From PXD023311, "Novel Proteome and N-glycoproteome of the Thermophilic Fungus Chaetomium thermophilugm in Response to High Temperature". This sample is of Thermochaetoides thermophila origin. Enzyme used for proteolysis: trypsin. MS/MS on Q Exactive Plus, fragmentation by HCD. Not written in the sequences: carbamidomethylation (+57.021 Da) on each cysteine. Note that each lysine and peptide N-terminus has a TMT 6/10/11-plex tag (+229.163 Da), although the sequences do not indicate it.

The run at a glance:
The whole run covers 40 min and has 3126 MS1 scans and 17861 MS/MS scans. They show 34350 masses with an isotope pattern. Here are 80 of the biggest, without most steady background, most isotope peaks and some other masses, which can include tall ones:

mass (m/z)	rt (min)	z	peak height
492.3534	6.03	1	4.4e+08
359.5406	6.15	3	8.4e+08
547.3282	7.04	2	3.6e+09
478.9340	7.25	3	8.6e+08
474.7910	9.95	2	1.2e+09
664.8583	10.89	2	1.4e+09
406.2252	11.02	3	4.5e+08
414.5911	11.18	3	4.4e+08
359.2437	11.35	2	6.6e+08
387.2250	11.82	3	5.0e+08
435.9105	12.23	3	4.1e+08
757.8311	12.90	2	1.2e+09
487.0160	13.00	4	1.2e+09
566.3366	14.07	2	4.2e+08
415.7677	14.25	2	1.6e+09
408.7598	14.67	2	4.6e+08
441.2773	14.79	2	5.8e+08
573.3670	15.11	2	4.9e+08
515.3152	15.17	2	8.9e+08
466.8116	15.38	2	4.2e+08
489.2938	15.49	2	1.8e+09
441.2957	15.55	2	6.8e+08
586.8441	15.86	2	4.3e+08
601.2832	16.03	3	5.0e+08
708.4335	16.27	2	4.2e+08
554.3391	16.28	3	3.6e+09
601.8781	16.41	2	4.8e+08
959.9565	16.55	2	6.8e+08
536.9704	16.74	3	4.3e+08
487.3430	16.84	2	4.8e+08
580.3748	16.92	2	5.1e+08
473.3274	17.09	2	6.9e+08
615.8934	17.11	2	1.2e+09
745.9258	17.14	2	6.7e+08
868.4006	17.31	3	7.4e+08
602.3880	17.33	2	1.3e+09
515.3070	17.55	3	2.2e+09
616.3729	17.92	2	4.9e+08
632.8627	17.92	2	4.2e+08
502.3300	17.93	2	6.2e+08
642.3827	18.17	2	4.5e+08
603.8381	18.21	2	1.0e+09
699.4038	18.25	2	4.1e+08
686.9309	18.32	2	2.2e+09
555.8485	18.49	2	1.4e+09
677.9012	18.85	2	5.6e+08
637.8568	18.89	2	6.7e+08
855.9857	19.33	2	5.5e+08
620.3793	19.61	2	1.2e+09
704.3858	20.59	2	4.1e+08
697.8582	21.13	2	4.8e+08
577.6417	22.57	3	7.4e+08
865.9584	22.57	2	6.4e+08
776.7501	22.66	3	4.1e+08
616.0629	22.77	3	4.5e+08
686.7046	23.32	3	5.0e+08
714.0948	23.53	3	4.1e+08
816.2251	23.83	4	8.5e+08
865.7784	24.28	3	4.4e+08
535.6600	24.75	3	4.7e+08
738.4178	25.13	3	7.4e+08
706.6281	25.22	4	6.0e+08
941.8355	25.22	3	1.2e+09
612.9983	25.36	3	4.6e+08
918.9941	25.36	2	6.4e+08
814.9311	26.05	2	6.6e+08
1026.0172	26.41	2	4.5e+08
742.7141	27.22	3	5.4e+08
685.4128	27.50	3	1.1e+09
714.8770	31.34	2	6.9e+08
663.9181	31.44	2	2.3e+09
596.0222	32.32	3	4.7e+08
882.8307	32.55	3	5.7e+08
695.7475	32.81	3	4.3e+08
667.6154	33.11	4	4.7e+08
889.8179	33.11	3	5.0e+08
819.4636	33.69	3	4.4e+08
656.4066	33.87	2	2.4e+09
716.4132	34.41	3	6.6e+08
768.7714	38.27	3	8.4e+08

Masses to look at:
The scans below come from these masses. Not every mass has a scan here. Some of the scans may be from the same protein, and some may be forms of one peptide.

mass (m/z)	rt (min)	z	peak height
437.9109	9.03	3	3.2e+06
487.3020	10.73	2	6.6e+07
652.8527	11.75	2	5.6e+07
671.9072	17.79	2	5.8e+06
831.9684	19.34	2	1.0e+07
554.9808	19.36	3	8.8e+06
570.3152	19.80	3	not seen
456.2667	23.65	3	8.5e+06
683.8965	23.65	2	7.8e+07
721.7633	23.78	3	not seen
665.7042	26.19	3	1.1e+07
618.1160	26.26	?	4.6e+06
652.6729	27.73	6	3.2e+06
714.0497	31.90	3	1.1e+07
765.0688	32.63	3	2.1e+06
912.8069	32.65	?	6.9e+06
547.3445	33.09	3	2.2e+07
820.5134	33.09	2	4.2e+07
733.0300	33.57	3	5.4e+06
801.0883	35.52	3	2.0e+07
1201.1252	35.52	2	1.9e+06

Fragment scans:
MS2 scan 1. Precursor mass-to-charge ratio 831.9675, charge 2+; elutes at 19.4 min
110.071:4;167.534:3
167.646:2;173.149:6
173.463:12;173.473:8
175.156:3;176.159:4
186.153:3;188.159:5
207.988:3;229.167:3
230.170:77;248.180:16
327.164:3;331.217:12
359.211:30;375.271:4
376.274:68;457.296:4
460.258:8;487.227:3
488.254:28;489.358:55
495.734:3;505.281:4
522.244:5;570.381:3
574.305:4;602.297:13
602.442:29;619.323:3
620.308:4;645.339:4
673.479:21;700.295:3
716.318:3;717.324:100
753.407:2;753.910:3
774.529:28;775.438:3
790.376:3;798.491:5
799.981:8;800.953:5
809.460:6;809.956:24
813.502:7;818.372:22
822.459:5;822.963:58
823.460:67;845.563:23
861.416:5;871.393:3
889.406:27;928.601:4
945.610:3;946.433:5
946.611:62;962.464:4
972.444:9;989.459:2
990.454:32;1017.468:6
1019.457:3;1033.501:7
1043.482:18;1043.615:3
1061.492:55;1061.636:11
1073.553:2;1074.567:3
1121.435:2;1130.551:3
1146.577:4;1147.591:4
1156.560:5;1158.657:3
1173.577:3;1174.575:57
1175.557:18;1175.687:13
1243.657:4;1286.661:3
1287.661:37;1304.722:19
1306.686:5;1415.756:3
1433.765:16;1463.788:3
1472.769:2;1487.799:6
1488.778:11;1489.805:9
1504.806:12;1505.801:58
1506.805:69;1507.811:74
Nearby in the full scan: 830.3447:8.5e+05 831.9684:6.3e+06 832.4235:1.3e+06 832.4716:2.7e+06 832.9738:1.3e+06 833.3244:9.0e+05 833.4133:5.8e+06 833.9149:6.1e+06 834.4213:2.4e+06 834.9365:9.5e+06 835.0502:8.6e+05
Proposed peptide: EENDTATAILK
Confidence in the match: 0.99
Competing matches: none close
From: Putative cell division control protein (CTHT_0027280, G0S6Y2, Chaetomium thermophilum)
Peak assignments: 717.324 [b4]; 230.170 [cleaved tag]; 376.274 [y1]; 823.460 [precursor-NH3^2]; 946.611 [y7]; 822.963 [precursor-H2O^2]; 1174.575 [b9]; 1061.492 [b8]; 489.358 [y2]; 1287.661 [b10]; 990.454 [b7]; 359.211 [b1]; 602.442 [y3]; 774.529 [y5]; 488.254 [b2]; 889.406 [b6]; 845.563 [y6]; 818.372 [b5]; 673.479 [y4]; 1304.722 [y10]; 1043.482 [b8-H2O]; 1175.687 [y9]; 602.297 [b3]; 331.217 [a1]; 1061.636 [y8]; 972.444 [b7-H2O]; 460.258 [a2]; 1033.501 [a8]; 861.416 [a6]; 1156.560 [b9-H2O]; 574.305 [a3]; 962.464 [a7]; 928.601 [y7-H2O]; 1146.577 [a9]; 871.393 [b6-H2O]; 790.376 [a5]; 1158.657 [y9-NH3]; 700.295 [b4-NH3]

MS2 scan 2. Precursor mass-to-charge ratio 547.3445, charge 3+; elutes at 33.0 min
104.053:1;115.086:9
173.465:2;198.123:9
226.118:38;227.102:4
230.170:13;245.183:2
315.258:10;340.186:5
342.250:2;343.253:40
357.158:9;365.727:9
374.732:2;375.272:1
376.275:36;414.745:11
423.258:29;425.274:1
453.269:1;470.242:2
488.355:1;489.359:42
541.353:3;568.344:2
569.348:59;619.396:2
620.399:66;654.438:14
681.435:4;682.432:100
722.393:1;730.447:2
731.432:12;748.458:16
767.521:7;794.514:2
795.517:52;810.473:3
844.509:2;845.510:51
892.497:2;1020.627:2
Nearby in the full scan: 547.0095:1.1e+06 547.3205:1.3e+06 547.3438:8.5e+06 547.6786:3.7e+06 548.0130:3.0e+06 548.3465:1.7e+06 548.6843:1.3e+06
Proposed peptide: IPEIIPQMLK
Confidence in the match: 0.99
Competing matches: none close
From: Isoleucine--tRNA ligase, cytoplasmic (CTHT_0007350, G0RYN8, Chaetomium thermophilum)
Peak assignments: 682.432 [b4]; 620.399 [y3]; 569.348 [b3]; 795.517 [b5]; 845.510 [y5]; 489.359 [y2]; 343.253 [b1]; 226.118 [internal PQ]; 376.275 [y1]; 423.258 [y5^2]; 748.458 [y4]; 654.438 [a4]; 230.170 [cleaved tag]; 731.432 [y4-NH3]; 414.745 [y5-NH3^2]; 315.258 [a1]; 198.123 [internal PQ-CO]; 357.158 [internal PQM]; 767.521 [a5]; 340.186 [internal PEI]; 227.102 [internal PE]; 541.353 [a3]; 245.183 [y2^2]; 730.447 [y4-H2O]; 1020.627 [b7]; 470.242 [internal IPQM]; 374.732 [y4^2]; 453.269 [internal PEII]; 104.053 [immonium M]

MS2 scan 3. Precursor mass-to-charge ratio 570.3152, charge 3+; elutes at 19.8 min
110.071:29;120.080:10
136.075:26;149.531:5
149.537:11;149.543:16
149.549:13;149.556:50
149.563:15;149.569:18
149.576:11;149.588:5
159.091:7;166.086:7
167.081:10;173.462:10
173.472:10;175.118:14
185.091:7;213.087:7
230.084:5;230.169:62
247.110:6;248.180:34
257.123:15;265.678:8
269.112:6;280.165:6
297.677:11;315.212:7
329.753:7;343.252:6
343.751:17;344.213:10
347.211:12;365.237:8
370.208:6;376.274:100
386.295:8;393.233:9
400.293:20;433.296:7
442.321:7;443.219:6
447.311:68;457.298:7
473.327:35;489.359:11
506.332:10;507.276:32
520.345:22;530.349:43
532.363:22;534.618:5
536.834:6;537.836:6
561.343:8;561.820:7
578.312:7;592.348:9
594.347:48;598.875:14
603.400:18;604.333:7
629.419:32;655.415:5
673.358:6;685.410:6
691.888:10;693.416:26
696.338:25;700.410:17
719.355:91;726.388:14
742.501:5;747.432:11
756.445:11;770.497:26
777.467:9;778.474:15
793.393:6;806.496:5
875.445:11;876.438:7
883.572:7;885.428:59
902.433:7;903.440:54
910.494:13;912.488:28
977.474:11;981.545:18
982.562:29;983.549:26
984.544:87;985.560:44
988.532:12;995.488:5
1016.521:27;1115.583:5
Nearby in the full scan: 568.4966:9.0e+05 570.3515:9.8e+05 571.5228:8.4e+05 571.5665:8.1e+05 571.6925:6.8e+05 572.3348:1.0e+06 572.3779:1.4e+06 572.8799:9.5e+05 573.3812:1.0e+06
Proposed peptide: NYPDPSIVM[Oxidation]AK
Confidence in the match: 0.99
Competing matches: none close
From: Isoleucine--tRNA ligase, cytoplasmic (CTHT_0007350, G0RYN8, Chaetomium thermophilum)
Peak assignments: 376.274 [y1]; 719.355 [b4]; 447.311 [y2]; 230.169 [cleaved tag]; 885.428 [b6-H2O]; 903.440 [b6]; 594.347 [y3]; 530.349 [y3-CH4SO]; 629.419 [y4-CH4SO]; 507.276 [b2]; 1016.521 [b7]; 693.416 [y4]; 136.075 [immonium Y]; 988.532 [a7]; 347.211 [y4^2]; 875.445 [a6]; 297.677 [y3^2]; 344.213 [b1]; 265.678 [y3-CH4SO^2]; 315.212 [y4-CH4SO^2]; 604.333 [b3]; 742.501 [y5-CH4SO]; 1115.583 [b8]; 806.496 [y5]
Probably co-isolated: SSYEPTTIAGVK/3 at m/z 570.99, with 532.363 [y3]; 603.400 [y4]; 696.338 [b4]; 793.393 [b5]; 995.488 [b7]

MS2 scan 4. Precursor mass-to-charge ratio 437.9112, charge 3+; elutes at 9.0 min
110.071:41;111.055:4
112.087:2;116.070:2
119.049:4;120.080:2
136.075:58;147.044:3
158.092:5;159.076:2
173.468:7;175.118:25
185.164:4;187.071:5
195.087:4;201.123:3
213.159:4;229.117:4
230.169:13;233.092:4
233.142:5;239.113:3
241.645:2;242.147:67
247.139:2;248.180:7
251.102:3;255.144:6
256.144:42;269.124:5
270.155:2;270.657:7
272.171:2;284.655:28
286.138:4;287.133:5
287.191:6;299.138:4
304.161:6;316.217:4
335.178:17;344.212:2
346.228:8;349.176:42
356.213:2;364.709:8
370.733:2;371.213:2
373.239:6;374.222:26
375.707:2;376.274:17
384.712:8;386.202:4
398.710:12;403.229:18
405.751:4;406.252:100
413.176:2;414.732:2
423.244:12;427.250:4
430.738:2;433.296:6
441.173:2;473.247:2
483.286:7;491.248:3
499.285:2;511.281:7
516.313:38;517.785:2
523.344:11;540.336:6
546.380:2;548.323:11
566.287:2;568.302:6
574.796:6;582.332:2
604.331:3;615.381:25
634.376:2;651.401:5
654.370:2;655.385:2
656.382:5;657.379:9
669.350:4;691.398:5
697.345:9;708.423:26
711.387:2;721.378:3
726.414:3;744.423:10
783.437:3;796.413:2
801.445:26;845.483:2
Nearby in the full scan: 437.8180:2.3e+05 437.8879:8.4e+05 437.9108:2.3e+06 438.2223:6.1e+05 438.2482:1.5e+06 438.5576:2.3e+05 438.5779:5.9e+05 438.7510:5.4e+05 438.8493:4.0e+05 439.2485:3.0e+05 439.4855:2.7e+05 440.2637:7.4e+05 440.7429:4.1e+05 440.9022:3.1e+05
Proposed peptide: GSHGEVLVER
Confidence in the match: 0.99
Competing matches: none close
From: DUF3824 domain-containing protein (CTHT_0063720, G0SEH0, Chaetomium thermophilum)
Peak assignments: 349.176 [b5^2]; 256.144 [b3^2]; 110.071 [immonium H]; 516.313 [y4]; 284.655 [b4^2]; 801.445 [y7]; 374.222 [b2]; 175.118 [y1]; 615.381 [y5]; 403.229 [y3]; 230.169 [cleaved tag]; 398.710 [b6^2]; 744.423 [y6]; 697.345 [b5]; 346.228 [a2]; 483.286 [a3]; 511.281 [b3]; 304.161 [y2]; 287.191 [b1]; 568.302 [b4]; 287.133 [y2-NH3]; 187.071 [internal GE]; 158.092 [y1-NH3]; 386.202 [y3-NH3]; 213.159 [internal VL]; 185.164 [internal VL-CO]; 669.350 [a5]; 195.087 [internal HG]; 286.138 [internal GEV]; 229.117 [internal EV]; 783.437 [y7-H2O]; 726.414 [y6-H2O]; 201.123 [internal EV-CO]; 112.087 [immonium R-NH3]; 356.213 [b2-H2O]; 796.413 [b6]; 247.139 [b3-H2O^2]; 159.076 [internal GE-CO]; 499.285 [y4-NH3]

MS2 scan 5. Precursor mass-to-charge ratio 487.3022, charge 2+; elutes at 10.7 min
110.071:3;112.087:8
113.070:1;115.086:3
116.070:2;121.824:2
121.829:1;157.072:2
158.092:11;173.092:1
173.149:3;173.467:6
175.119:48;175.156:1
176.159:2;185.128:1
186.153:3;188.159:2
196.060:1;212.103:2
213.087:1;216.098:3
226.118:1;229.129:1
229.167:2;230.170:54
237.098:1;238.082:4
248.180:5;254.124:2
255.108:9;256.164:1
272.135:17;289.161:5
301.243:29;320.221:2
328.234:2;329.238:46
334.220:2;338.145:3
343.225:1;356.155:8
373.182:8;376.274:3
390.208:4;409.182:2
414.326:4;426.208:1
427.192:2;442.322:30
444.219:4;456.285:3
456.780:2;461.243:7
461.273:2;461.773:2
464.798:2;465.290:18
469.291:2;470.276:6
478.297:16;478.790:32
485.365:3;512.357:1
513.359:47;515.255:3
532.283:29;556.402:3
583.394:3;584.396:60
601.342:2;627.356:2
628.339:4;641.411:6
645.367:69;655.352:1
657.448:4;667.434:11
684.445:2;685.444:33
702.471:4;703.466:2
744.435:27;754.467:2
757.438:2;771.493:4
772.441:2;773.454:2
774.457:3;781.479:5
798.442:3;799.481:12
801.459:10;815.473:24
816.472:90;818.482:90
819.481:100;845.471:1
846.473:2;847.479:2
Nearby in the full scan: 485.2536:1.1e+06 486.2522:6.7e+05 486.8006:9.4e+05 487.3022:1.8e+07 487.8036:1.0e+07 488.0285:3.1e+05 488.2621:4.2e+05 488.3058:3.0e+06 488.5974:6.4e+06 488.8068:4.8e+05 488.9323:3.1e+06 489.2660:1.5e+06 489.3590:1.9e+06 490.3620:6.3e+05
Proposed peptide: VIAATNR
Confidence in the match: 0.75
Competing matches: VLAATNR (prob. 0.25)
The sequence fits with Ile and with Leu.
From: 26S proteasome regulatory subunit 6A (CTHT_0034780, G0S6F9, Chaetomium thermophilum)
Peak assignments, assuming the first: 645.367 [y6]; 584.396 [b4]; 230.170 [cleaved tag]; 175.119 [y1]; 513.359 [b3]; 329.238 [b1]; 685.444 [b5]; 478.790 [precursor-NH3^2]; 442.322 [b2]; 301.243 [a1]; 532.283 [y5]; 272.135 [y2-NH3]; 478.297 [precursor-H2O^2]; 799.481 [b6]; 158.092 [y1-NH3]; 667.434 [b5-H2O]; 373.182 [y3-NH3]; 112.087 [immonium R-NH3]; 461.243 [y4]; 289.161 [y2]; 781.479 [b6-H2O]; 628.339 [y6-NH3]; 444.219 [y4-NH3]; 657.448 [a5]; 414.326 [a2]; 390.208 [y3]; 771.493 [a6]; 556.402 [a4]; 216.098 [internal TN]; 515.255 [y5-NH3]; 485.365 [a3]; 627.356 [y6-H2O]; 256.164 [internal IAA]; 173.092 [internal AT]; 185.128 [internal IA]

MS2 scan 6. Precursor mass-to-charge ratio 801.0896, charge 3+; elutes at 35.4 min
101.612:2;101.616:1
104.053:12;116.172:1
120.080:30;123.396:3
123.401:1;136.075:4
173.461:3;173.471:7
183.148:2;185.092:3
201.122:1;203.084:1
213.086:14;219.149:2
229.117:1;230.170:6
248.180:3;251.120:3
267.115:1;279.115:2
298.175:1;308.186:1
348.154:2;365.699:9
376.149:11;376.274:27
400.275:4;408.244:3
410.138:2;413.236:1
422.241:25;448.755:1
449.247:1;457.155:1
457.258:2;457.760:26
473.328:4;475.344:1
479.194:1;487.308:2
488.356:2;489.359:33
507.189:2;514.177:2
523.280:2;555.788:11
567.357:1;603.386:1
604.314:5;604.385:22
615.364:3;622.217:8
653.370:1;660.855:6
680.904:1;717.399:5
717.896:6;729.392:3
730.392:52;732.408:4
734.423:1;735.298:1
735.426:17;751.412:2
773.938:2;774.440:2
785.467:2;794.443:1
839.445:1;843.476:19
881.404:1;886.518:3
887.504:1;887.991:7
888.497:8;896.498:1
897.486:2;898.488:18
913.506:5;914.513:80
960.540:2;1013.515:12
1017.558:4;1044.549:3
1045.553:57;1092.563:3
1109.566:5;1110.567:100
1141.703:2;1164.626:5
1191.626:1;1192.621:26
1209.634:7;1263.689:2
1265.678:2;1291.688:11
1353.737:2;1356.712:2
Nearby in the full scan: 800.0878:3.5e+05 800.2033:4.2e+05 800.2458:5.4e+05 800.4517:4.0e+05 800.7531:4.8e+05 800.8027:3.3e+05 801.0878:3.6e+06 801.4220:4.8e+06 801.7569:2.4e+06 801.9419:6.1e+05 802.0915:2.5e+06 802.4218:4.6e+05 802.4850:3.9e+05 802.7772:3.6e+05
Proposed peptide: GISQDLAMFVPDYMDIK
Confidence in the match: 0.99
Competing matches: none close
From: Uncharacterized protein (CTHT_0017340, G0S2I4, Chaetomium thermophilum)
Peak assignments: 1110.567 [y7]; 914.513 [b7]; 1045.553 [b8]; 730.392 [b5]; 489.359 [y2]; 120.080 [immonium F]; 376.274 [y1]; 1192.621 [b9]; 604.385 [y3]; 843.476 [b6]; 898.488 [y5]; 735.426 [y4]; 213.086 [internal PD]; 104.053 [immonium M]; 1013.515 [y6]; 555.788 [y7^2]; 376.149 [internal PDY]; 1291.688 [b10]; 622.217 [internal PDYMD]; 1209.634 [y8]; 230.170 [cleaved tag]; 1164.626 [a9]; 136.075 [immonium Y]; 1017.558 [a8]; 400.275 [b2]; 185.092 [internal PD-CO]; 886.518 [a7]; 615.364 [b4]; 1092.563 [y7-H2O]; 251.120 [internal MF-CO]; 1356.712 [y9]; 487.308 [b3]; 279.115 [internal MF]; 507.189 [internal PDYM]; 897.486 [b7-NH3]; 1263.689 [a10]; 410.138 [internal DYM]; 896.498 [b7-H2O]; 201.122 [internal IS]; 735.298 [internal PDYMDI]; 229.117 [internal DL]; 203.084 [internal AM]; 1191.626 [y8-H2O]

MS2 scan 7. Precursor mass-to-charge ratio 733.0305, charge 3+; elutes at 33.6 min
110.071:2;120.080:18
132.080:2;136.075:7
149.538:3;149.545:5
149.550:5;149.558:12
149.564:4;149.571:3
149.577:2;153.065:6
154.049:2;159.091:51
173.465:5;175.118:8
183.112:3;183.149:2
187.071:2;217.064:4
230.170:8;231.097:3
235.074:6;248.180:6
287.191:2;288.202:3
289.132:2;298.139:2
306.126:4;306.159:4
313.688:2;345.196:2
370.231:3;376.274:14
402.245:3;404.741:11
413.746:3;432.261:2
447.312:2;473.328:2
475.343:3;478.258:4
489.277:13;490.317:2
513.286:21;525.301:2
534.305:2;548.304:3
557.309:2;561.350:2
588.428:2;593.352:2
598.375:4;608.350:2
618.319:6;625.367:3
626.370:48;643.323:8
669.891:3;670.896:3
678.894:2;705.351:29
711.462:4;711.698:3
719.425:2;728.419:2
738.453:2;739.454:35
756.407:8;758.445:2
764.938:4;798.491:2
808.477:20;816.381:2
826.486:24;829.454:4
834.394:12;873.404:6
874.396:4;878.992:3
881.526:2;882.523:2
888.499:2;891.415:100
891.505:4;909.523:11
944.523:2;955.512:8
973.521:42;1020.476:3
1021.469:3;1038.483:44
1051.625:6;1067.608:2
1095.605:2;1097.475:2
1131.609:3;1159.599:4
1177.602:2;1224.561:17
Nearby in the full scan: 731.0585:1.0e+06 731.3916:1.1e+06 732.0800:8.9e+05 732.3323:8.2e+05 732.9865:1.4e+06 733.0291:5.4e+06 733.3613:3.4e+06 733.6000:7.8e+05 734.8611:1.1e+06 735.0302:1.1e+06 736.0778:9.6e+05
Proposed peptide: GPELLSM[Oxidation]WFGESESNIR
Confidence in the match: 0.99
Competing matches: none close
From: Putative cell division control protein (CTHT_0027280, G0S6Y2, Chaetomium thermophilum)
Peak assignments: 891.415 [y8]; 159.091 [immonium W]; 626.370 [b4]; 1038.483 [y9]; 973.521 [b7]; 739.454 [b5]; 705.351 [y6]; 826.486 [b6]; 513.286 [b3]; 808.477 [b6-H2O]; 120.080 [immonium F]; 1224.561 [y10]; 489.277 [y4]; 834.394 [y7]; 909.523 [b7-CH4SO]; 230.170 [cleaved tag]; 175.118 [y1]; 955.512 [b7-H2O]; 618.319 [y5]; 873.404 [y8-H2O]; 235.074 [internal SM[Oxidation]]; 874.396 [y8-NH3]; 711.462 [a5]; 1159.599 [b8]; 217.064 [internal SM[Oxidation]-H2O]; 598.375 [a4]; 288.202 [y2]; 402.245 [y3]; 711.698 [precursor-CH4SO^3]; 1131.609 [a8]; 1020.476 [y9-H2O]; 1095.605 [b8-CH4SO]; 816.381 [y7-H2O]; 187.071 [internal GE]; 798.491 [a6]; 287.191 [b1]

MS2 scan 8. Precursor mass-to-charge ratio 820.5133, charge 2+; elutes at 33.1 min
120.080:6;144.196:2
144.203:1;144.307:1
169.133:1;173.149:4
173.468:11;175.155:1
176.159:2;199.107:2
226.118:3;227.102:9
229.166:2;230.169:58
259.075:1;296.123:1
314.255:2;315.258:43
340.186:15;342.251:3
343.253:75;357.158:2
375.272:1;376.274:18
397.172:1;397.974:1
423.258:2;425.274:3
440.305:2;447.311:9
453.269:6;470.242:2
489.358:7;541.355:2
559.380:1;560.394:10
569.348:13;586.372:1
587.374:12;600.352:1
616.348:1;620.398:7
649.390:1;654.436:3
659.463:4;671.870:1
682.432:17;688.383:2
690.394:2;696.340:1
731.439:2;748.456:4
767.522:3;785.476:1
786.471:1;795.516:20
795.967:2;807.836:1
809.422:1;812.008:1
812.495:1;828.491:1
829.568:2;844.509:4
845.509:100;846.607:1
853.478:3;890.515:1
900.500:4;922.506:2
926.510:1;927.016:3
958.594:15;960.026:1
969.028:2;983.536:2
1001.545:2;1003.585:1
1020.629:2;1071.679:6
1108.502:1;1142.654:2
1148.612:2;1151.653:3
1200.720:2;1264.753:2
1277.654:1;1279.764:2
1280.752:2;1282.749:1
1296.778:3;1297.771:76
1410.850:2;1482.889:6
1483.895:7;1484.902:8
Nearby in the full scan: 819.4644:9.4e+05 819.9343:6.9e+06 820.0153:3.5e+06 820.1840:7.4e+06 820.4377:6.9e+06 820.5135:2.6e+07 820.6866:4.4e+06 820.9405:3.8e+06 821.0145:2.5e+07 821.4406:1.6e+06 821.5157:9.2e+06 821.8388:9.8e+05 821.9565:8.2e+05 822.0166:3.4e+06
Same neutral mass as scan 2, in a different charge state and at about the same time. Recurring here: that scan's b5, b7, y1, y2, y3, y4, y5 and y5^2.
Proposed peptide: IPEIIPQMLK
Confidence in the match: 0.99
Competing matches: none close
From: Isoleucine--tRNA ligase, cytoplasmic (CTHT_0007350, G0RYN8, Chaetomium thermophilum)
Peak assignments: 845.509 [y5]; 1297.771 [y9]; 343.253 [b1]; 230.169 [cleaved tag]; 315.258 [a1]; 795.516 [b5]; 376.274 [y1]; 682.432 [b4]; 340.186 [internal PEI]; 958.594 [y6]; 569.348 [b3]; 227.102 [internal PE]; 489.358 [y2]; 620.398 [y3]; 1071.679 [y7]; 453.269 [internal PEII]; 748.456 [y4]; 226.118 [internal PQ]; 767.522 [a5]; 654.436 [a4]; 541.355 [a3]; 357.158 [internal PQM]; 1264.753 [b9]; 1200.720 [y8]; 1280.752 [y9-NH3]; 1020.629 [b7]; 423.258 [y5^2]; 470.242 [internal IPQM]; 440.305 [b2]; 1279.764 [y9-H2O]; 199.107 [internal PE-CO]; 649.390 [y9^2]

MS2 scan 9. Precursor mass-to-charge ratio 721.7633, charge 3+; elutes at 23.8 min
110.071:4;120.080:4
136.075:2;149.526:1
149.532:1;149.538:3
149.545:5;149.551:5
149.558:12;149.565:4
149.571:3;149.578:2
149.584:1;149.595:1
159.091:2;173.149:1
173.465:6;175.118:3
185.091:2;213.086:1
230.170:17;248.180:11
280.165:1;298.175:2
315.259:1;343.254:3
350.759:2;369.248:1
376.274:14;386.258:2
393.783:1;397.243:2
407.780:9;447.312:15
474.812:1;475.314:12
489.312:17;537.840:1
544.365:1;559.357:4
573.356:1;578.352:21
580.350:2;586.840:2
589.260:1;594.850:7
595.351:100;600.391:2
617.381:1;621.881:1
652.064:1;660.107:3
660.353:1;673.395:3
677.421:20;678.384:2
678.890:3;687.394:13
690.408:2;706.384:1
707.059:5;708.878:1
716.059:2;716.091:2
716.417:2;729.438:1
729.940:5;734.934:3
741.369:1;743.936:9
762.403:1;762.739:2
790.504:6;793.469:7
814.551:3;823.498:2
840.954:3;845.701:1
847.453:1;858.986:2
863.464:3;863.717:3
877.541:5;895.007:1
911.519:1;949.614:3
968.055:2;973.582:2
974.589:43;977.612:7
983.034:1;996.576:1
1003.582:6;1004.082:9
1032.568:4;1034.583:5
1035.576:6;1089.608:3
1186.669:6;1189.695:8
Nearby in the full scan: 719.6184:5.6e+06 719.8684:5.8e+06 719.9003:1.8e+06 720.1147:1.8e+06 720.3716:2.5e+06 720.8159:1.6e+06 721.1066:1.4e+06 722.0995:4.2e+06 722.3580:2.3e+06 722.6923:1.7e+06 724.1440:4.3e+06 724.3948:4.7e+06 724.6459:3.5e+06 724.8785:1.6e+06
Proposed peptide: LKNYPDPSIVMAK
Confidence in the match: 0.99
Competing matches: none close
From: Isoleucine--tRNA ligase, cytoplasmic (CTHT_0007350, G0RYN8, Chaetomium thermophilum)
Peak assignments: 595.351 [b6^2]; 974.589 [y7]; 578.352 [y3]; 677.421 [y4]; 230.170 [cleaved tag]; 489.312 [b4^2]; 447.312 [y2]; 376.274 [y1]; 687.394 [b8^2]; 743.936 [b9^2]; 407.780 [b3^2]; 1189.695 [b6]; 793.469 [b10^2]; 977.612 [b4]; 1186.669 [y9]; 790.504 [y5]; 877.541 [y6]; 814.551 [b3]; 734.934 [b9-H2O^2]; 678.890 [b8-H2O^2 13C]; 343.254 [b1]; 1089.608 [y8]; 678.384 [b8-H2O^2]; 136.075 [immonium Y]; 716.091 [precursor-NH3^3]; 397.243 [internal PSIV]; 298.175 [internal PSI]; 185.091 [internal PS]; 586.840 [b6-NH3^2]; 858.986 [b11^2]; 350.759 [b2^2]; 537.840 [b5^2]; 213.086 [internal PD]; 315.259 [a1]; 280.165 [internal PSI-H2O]

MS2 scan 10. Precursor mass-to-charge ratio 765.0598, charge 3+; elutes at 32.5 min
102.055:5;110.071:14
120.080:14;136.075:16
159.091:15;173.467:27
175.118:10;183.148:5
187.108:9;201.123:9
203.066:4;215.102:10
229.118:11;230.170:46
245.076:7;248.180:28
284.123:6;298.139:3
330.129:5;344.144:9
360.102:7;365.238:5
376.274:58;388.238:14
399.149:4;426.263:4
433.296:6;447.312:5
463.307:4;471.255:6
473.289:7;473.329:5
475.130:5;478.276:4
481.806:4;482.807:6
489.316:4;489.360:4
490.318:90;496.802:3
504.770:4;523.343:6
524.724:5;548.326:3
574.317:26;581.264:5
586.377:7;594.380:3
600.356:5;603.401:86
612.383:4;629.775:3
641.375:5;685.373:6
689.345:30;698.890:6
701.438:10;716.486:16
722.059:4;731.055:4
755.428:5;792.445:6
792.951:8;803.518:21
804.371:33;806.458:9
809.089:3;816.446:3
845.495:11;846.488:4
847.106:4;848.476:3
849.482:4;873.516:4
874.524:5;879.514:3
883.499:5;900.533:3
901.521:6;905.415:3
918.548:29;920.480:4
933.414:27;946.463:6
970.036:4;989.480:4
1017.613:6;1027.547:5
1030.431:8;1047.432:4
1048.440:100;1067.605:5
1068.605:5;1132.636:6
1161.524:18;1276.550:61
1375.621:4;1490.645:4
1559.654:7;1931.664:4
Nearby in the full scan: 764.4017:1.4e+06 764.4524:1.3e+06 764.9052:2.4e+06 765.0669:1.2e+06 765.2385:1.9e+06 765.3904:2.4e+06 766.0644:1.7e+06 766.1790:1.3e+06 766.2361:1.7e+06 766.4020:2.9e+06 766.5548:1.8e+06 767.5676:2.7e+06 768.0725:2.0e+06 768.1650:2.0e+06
Proposed peptide: SAWDDEDLDVDSLLNK
Confidence in the match: 0.99
Competing matches: none close
From: Uncharacterized protein (CTHT_0060540, G0SF23, Chaetomium thermophilum)
Peak assignments: 1048.440 [b7]; 490.318 [y2]; 603.401 [y3]; 1276.550 [b9]; 376.274 [y1]; 230.170 [cleaved tag]; 804.371 [b5]; 689.345 [b4]; 918.548 [y6]; 933.414 [b6]; 574.317 [b3]; 803.518 [y5]; 1161.524 [b8]; 716.486 [y4]; 159.091 [immonium W]; 388.238 [b2]; 229.118 [internal DL]; 215.102 [internal DV]; 201.123 [internal SL]; 344.144 [internal DLD]; 187.108 [internal DV-CO]; 1030.431 [b7-H2O]; 245.076 [internal DE]; 1559.654 [b12-H2O]; 586.377 [y3-NH3]; 473.289 [y2-NH3]; 360.102 [internal DDE]; 1017.613 [y7]; 901.521 [y6-NH3]; 1132.636 [y8]; 330.129 [internal DVD]; 102.055 [immonium E]; 475.130 [internal DDED]; 203.066 [internal DS]; 1490.645 [b11]; 1375.621 [b10]; 900.533 [y6-H2O]; 905.415 [a6]

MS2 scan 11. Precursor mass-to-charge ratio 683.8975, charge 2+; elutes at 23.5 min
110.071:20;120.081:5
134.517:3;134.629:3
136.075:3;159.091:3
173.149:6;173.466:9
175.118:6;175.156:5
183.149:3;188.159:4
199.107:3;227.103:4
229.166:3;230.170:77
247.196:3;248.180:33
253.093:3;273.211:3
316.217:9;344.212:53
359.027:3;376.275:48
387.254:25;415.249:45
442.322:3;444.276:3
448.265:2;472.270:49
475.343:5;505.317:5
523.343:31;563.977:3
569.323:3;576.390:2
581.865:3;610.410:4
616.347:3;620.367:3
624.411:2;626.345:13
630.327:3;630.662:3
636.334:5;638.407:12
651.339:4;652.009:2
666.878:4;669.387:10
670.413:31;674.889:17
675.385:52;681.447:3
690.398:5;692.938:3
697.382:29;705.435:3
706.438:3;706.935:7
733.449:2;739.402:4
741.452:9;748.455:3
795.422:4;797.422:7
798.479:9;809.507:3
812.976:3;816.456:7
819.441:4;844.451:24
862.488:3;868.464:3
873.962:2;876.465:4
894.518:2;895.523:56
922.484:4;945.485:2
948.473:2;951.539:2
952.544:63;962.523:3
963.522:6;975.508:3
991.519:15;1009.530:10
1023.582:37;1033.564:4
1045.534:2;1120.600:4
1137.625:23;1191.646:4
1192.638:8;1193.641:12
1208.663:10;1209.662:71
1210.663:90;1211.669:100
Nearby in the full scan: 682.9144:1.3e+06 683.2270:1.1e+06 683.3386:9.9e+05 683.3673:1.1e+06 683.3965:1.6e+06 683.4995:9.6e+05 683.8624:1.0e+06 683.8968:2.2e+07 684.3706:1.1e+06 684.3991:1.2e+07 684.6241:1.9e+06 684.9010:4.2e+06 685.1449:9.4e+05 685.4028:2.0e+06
Proposed peptide: NAGPGAFFK
Confidence in the match: 0.99
Competing matches: none close
From: Putative cell division control protein (CTHT_0027280, G0S6Y2, Chaetomium thermophilum)
Peak assignments: 230.170 [cleaved tag]; 952.544 [y7]; 895.523 [y6]; 344.212 [b1]; 675.385 [precursor-NH3^2]; 472.270 [b3]; 376.275 [y1]; 415.249 [b2]; 1023.582 [y8]; 670.413 [y3]; 523.343 [y2]; 697.382 [b6]; 387.254 [a2]; 844.451 [b7]; 674.889 [precursor-H2O^2]; 991.519 [b8]; 626.345 [b5]; 669.387 [a6]; 741.452 [y4]; 316.217 [a1]; 816.456 [a7]; 963.522 [a8]; 120.081 [immonium F]; 569.323 [b4]; 444.276 [a3]; 448.265 [y6^2]

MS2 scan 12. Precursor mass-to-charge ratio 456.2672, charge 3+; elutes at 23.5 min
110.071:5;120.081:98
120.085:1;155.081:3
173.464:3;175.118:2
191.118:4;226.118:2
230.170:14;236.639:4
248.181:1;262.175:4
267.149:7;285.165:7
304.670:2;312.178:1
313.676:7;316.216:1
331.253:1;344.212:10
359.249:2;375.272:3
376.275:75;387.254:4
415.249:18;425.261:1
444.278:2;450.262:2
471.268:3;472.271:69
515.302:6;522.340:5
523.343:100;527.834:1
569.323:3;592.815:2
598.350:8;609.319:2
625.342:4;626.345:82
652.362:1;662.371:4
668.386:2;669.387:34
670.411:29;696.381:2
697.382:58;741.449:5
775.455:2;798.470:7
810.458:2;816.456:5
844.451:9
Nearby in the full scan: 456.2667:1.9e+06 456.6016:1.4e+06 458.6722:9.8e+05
The same neutral mass as scan 11, at another charge and at about the same time. Shared peaks include scan 11's b4, b5, b6, b7, y1, y2, y3 and y4.
Proposed peptide: NAGPGAFFK
Confidence in the match: 0.99
Competing matches: none close
From: Putative cell division control protein (CTHT_0027280, G0S6Y2, Chaetomium thermophilum)
Peak assignments: 523.343 [y2]; 120.081 [immonium F]; 626.345 [b5]; 376.275 [y1]; 472.271 [b3]; 697.382 [b6]; 669.387 [a6]; 670.411 [y3]; 415.249 [b2]; 230.170 [cleaved tag]; 344.212 [b1]; 844.451 [b7]; 598.350 [a5]; 798.470 [y5]; 741.449 [y4]; 816.456 [a7]; 387.254 [a2]; 262.175 [y2^2]; 569.323 [b4]; 155.081 [internal GP]; 609.319 [b5-NH3]; 226.118 [internal AGP]; 444.278 [a3]; 359.249 [y1-NH3]; 450.262 [precursor-H2O^3]; 316.216 [a1]

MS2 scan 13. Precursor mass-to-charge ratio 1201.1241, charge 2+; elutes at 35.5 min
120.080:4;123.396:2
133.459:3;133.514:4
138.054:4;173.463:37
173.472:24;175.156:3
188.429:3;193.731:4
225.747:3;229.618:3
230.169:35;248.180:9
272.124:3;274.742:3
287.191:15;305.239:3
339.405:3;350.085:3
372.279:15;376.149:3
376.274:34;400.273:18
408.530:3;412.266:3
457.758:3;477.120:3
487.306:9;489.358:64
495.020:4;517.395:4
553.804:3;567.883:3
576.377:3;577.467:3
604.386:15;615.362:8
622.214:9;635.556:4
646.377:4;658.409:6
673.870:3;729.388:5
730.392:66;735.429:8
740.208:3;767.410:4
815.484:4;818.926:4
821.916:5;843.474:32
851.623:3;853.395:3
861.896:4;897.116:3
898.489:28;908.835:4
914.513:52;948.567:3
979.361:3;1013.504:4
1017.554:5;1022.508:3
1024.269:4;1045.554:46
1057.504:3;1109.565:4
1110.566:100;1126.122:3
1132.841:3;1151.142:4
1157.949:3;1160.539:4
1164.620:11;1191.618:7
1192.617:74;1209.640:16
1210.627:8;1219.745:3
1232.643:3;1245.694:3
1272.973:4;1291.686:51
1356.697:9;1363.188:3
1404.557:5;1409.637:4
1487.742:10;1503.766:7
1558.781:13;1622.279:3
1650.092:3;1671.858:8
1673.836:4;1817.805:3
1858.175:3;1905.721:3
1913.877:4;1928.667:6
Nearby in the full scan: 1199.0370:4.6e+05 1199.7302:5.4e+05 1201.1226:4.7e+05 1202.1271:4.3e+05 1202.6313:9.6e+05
Same neutral mass as scan 6, at another charge and at about the same time. Recurring here: scan 6's y2, y3, y4, y5, y6, y7, y8 and y9.
Proposed peptide: GISQDLAMFVPDYMDIK
Confidence in the match: 0.99
Competing matches: none close
From: Uncharacterized protein (CTHT_0017340, G0S2I4, Chaetomium thermophilum)
Peak assignments: 1110.566 [y7]; 1192.617 [b9]; 730.392 [b5]; 489.358 [y2]; 914.513 [b7]; 1291.686 [b10]; 1045.554 [b8]; 230.169 [cleaved tag]; 376.274 [y1]; 843.474 [b6]; 898.489 [y5]; 400.273 [b2]; 1209.640 [y8]; 287.191 [b1]; 604.386 [y3]; 372.279 [a2]; 1558.781 [y11]; 1164.620 [a9]; 1487.742 [y10]; 622.214 [internal PDYMD]; 1356.697 [y9]; 487.306 [b3]; 735.429 [y4]; 615.362 [b4]; 1671.858 [y12]; 1503.766 [b12]; 1191.618 [y8-H2O]; 1017.554 [a8]; 1013.504 [y6]; 815.484 [a6]; 120.080 [immonium F]; 376.149 [internal PDY]

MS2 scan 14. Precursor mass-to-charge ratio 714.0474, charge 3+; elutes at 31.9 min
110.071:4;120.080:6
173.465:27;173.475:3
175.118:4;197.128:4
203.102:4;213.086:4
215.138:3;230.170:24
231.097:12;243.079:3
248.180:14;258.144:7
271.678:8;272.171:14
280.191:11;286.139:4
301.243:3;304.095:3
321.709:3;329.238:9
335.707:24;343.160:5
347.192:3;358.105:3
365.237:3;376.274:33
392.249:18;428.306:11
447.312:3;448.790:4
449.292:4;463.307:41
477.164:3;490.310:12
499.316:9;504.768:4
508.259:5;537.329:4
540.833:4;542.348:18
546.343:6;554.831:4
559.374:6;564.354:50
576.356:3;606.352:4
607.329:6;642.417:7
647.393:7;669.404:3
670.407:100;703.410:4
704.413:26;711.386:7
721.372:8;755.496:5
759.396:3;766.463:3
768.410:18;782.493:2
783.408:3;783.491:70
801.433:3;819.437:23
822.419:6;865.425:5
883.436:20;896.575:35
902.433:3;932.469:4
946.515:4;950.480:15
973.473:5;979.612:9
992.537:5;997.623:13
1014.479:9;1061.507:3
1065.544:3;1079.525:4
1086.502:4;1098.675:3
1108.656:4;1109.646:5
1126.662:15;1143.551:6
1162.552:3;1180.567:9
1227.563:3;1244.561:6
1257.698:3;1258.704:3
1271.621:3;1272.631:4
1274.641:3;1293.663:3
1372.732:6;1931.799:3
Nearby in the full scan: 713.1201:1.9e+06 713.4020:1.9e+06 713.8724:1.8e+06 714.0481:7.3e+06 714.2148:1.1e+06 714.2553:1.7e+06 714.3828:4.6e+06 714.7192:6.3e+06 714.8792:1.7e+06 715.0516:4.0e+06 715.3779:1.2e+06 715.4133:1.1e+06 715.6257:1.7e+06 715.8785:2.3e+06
Proposed peptide: VVNQLLTEMDGM[Oxidation]TSK
Confidence in the match: 0.99
Competing matches: none close
From: Putative cell division control protein (CTHT_0027280, G0S6Y2, Chaetomium thermophilum)
Peak assignments: 670.407 [b4]; 783.491 [b5]; 564.354 [y3]; 463.307 [y2]; 896.575 [b6]; 376.274 [y1]; 704.413 [y5-CH4SO]; 230.170 [cleaved tag]; 819.437 [y6-CH4SO]; 883.436 [y6]; 768.410 [y5]; 542.348 [b3]; 950.480 [y7-CH4SO]; 1126.662 [b8]; 997.623 [b7]; 231.097 [internal TE]; 428.306 [b2]; 979.612 [b7-H2O]; 1180.567 [y9-CH4SO]; 1014.479 [y7]; 329.238 [b1]; 711.386 [y4]; 647.393 [y4-CH4SO]; 642.417 [a4]; 546.343 [y3-H2O]; 1372.732 [b10]; 1244.561 [y9]; 755.496 [a5]; 1109.646 [b8-NH3]; 865.425 [y6-H2O]; 1108.656 [b8-H2O]; 1079.525 [y8-CH4SO]; 197.128 [internal LT-H2O]; 203.102 [internal TE-CO]; 213.086 [internal TE-H2O]; 766.463 [b5-NH3]; 304.095 [internal MDG]; 215.138 [internal LT]; 1258.704 [b9 13C]; 301.243 [a1]; 1098.675 [a8]; 477.164 [internal TEMD]; 347.192 [y4-H2O^2]; 1257.698 [b9]

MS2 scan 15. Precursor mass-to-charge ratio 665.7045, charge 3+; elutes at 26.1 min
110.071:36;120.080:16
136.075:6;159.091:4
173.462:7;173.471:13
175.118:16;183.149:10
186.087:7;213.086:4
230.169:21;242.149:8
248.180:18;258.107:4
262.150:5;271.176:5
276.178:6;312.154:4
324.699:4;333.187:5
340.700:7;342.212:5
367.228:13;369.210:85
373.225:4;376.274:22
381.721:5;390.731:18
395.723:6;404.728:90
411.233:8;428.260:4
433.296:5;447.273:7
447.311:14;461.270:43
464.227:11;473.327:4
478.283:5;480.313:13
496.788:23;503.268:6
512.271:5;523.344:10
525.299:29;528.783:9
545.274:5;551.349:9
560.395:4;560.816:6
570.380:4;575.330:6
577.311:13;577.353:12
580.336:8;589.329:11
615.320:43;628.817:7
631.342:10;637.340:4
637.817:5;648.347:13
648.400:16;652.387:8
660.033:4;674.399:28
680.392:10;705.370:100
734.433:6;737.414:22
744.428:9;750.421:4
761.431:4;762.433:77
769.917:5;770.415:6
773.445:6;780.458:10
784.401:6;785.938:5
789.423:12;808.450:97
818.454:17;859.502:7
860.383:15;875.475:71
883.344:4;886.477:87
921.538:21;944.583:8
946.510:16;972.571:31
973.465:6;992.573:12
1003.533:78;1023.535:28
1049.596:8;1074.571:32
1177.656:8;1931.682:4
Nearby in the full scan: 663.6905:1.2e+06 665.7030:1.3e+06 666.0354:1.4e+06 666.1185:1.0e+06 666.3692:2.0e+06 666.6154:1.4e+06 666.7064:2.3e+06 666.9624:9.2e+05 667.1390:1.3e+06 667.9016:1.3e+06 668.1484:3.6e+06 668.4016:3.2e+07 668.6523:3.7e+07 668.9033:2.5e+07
Proposed peptide: HIAEGALAGAGLGAIMASR
Confidence in the match: 0.99
Competing matches: none close
From: DUF3824 domain-containing protein (CTHT_0063720, G0SEH0, Chaetomium thermophilum)
Peak assignments: 705.370 [y7]; 808.450 [b6]; 404.728 [b6^2]; 369.210 [b5^2]; 1003.533 [y11]; 875.475 [y9]; 461.270 [b7^2]; 110.071 [immonium H]; 1074.571 [y12]; 525.299 [b9^2]; 496.788 [b8^2]; 737.414 [b5]; 230.169 [cleaved tag]; 921.538 [b7]; 818.454 [y8]; 946.510 [y10]; 175.118 [y1]; 648.347 [y6]; 577.311 [y5]; 367.228 [b1]; 480.313 [b2]; 992.573 [b8]; 464.227 [y4]; 589.329 [b11^2]; 680.392 [b4]; 780.458 [a6]; 551.349 [b3]; 528.783 [y12-H2O^2]; 1177.656 [b11]; 242.149 [internal GAL]; 1049.596 [b9]; 340.700 [b4^2]; 186.087 [internal GAG]; 560.816 [b10^2]; 395.723 [b6-H2O^2]; 276.178 [b3^2]; 333.187 [y3]; 262.150 [y2]; 258.107 [internal AEG]; 660.033 [precursor-NH3^3]

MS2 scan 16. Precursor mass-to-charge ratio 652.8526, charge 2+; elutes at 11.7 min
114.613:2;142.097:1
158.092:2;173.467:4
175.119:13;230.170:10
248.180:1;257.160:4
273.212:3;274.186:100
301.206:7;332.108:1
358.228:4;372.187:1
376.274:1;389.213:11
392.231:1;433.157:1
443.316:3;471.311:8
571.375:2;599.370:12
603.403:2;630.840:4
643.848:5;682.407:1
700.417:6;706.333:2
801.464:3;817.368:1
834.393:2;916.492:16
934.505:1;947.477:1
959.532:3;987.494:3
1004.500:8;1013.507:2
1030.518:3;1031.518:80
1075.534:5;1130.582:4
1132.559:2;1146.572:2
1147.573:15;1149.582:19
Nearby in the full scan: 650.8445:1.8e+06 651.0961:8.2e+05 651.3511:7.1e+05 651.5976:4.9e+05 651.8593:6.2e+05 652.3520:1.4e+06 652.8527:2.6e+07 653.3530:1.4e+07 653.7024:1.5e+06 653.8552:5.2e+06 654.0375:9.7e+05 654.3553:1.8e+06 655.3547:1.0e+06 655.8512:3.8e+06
Proposed peptide: AGLQTTDDVR
Confidence in the match: 0.99
Competing matches: none close
From: Isoleucine--tRNA ligase, cytoplasmic (CTHT_0007350, G0RYN8, Chaetomium thermophilum)
Peak assignments: 274.186 [y2]; 1031.518 [b8]; 916.492 [b7]; 175.119 [y1]; 599.370 [b4]; 389.213 [y3]; 230.170 [cleaved tag]; 471.311 [b3]; 1004.500 [y9]; 301.206 [b1]; 700.417 [b5]; 643.848 [precursor-H2O^2]; 257.160 [y2-NH3]; 358.228 [b2]; 1130.582 [b9]; 273.212 [a1]; 443.316 [a3]; 801.464 [b6]; 158.092 [y1-NH3]; 1013.507 [b8-H2O]; 834.393 [y7]; 706.333 [y6]; 571.375 [a4]; 332.108 [internal TDD]; 947.477 [y8]; 433.157 [internal TTDD]; 682.407 [b5-H2O]; 817.368 [y7-NH3]; 372.187 [y3-NH3]

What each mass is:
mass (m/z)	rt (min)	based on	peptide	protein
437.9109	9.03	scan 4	GSHGEVLVER	DUF3824 domain-containing protein (G0SEH0)
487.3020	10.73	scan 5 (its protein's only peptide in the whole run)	VIAATNR (I or L uncertain)	26S proteasome regulatory subunit 6A (G0S6F9) (rests on one peptide)
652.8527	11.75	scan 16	AGLQTTDDVR	Isoleucine--tRNA ligase, cytoplasmic (G0RYN8)
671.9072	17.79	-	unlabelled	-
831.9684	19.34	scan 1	EENDTATAILK	Putative cell division control protein (G0S6Y2)
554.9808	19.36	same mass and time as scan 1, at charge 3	EENDTATAILK	Putative cell division control protein (G0S6Y2)
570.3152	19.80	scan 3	NYPDPSIVM[Oxidation]AK	Isoleucine--tRNA ligase, cytoplasmic (G0RYN8)
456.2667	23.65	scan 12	NAGPGAFFK	Putative cell division control protein (G0S6Y2)
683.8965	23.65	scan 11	NAGPGAFFK	Putative cell division control protein (G0S6Y2)
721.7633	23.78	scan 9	LKNYPDPSIVMAK	Isoleucine--tRNA ligase, cytoplasmic (G0RYN8)
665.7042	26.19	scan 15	HIAEGALAGAGLGAIMASR	DUF3824 domain-containing protein (G0SEH0)
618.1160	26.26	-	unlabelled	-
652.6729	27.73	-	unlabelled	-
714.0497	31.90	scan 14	VVNQLLTEMDGM[Oxidation]TSK	Putative cell division control protein (G0S6Y2)
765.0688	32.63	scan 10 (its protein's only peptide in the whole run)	SAWDDEDLDVDSLLNK	Uncharacterized protein (G0SF23) (rests on one peptide)
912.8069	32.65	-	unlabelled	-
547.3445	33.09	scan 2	IPEIIPQMLK	Isoleucine--tRNA ligase, cytoplasmic (G0RYN8)
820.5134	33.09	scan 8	IPEIIPQMLK	Isoleucine--tRNA ligase, cytoplasmic (G0RYN8)
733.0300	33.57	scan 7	GPELLSM[Oxidation]WFGESESNIR	Putative cell division control protein (G0S6Y2)
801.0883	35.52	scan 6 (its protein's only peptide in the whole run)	GISQDLAMFVPDYMDIK	Uncharacterized protein (G0S2I4) (rests on one peptide)
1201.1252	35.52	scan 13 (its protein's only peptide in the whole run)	GISQDLAMFVPDYMDIK	Uncharacterized protein (G0S2I4) (rests on one peptide)

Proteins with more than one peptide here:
- Scans 1, 7, 11, 12 and 14: 4 peptides of Putative cell division control protein (CTHT_0027280, G0S6Y2, Chaetomium thermophilum). These scans cover residues 24-34, 561-577, 617-631 and 782-790 of its 819 residues.
- Scans 2, 3, 8, 9 and 16: 4 peptides of Isoleucine--tRNA ligase, cytoplasmic (CTHT_0007350, G0RYN8, Chaetomium thermophilum). These scans cover residues 415-424, 603-615 and 997-1006 of its 2313 residues.
- Scans 4 and 15: 2 peptides of DUF3824 domain-containing protein (CTHT_0063720, G0SEH0, Chaetomium thermophilum). These scans cover residues 180-189 and 353-371 of its 1182 residues.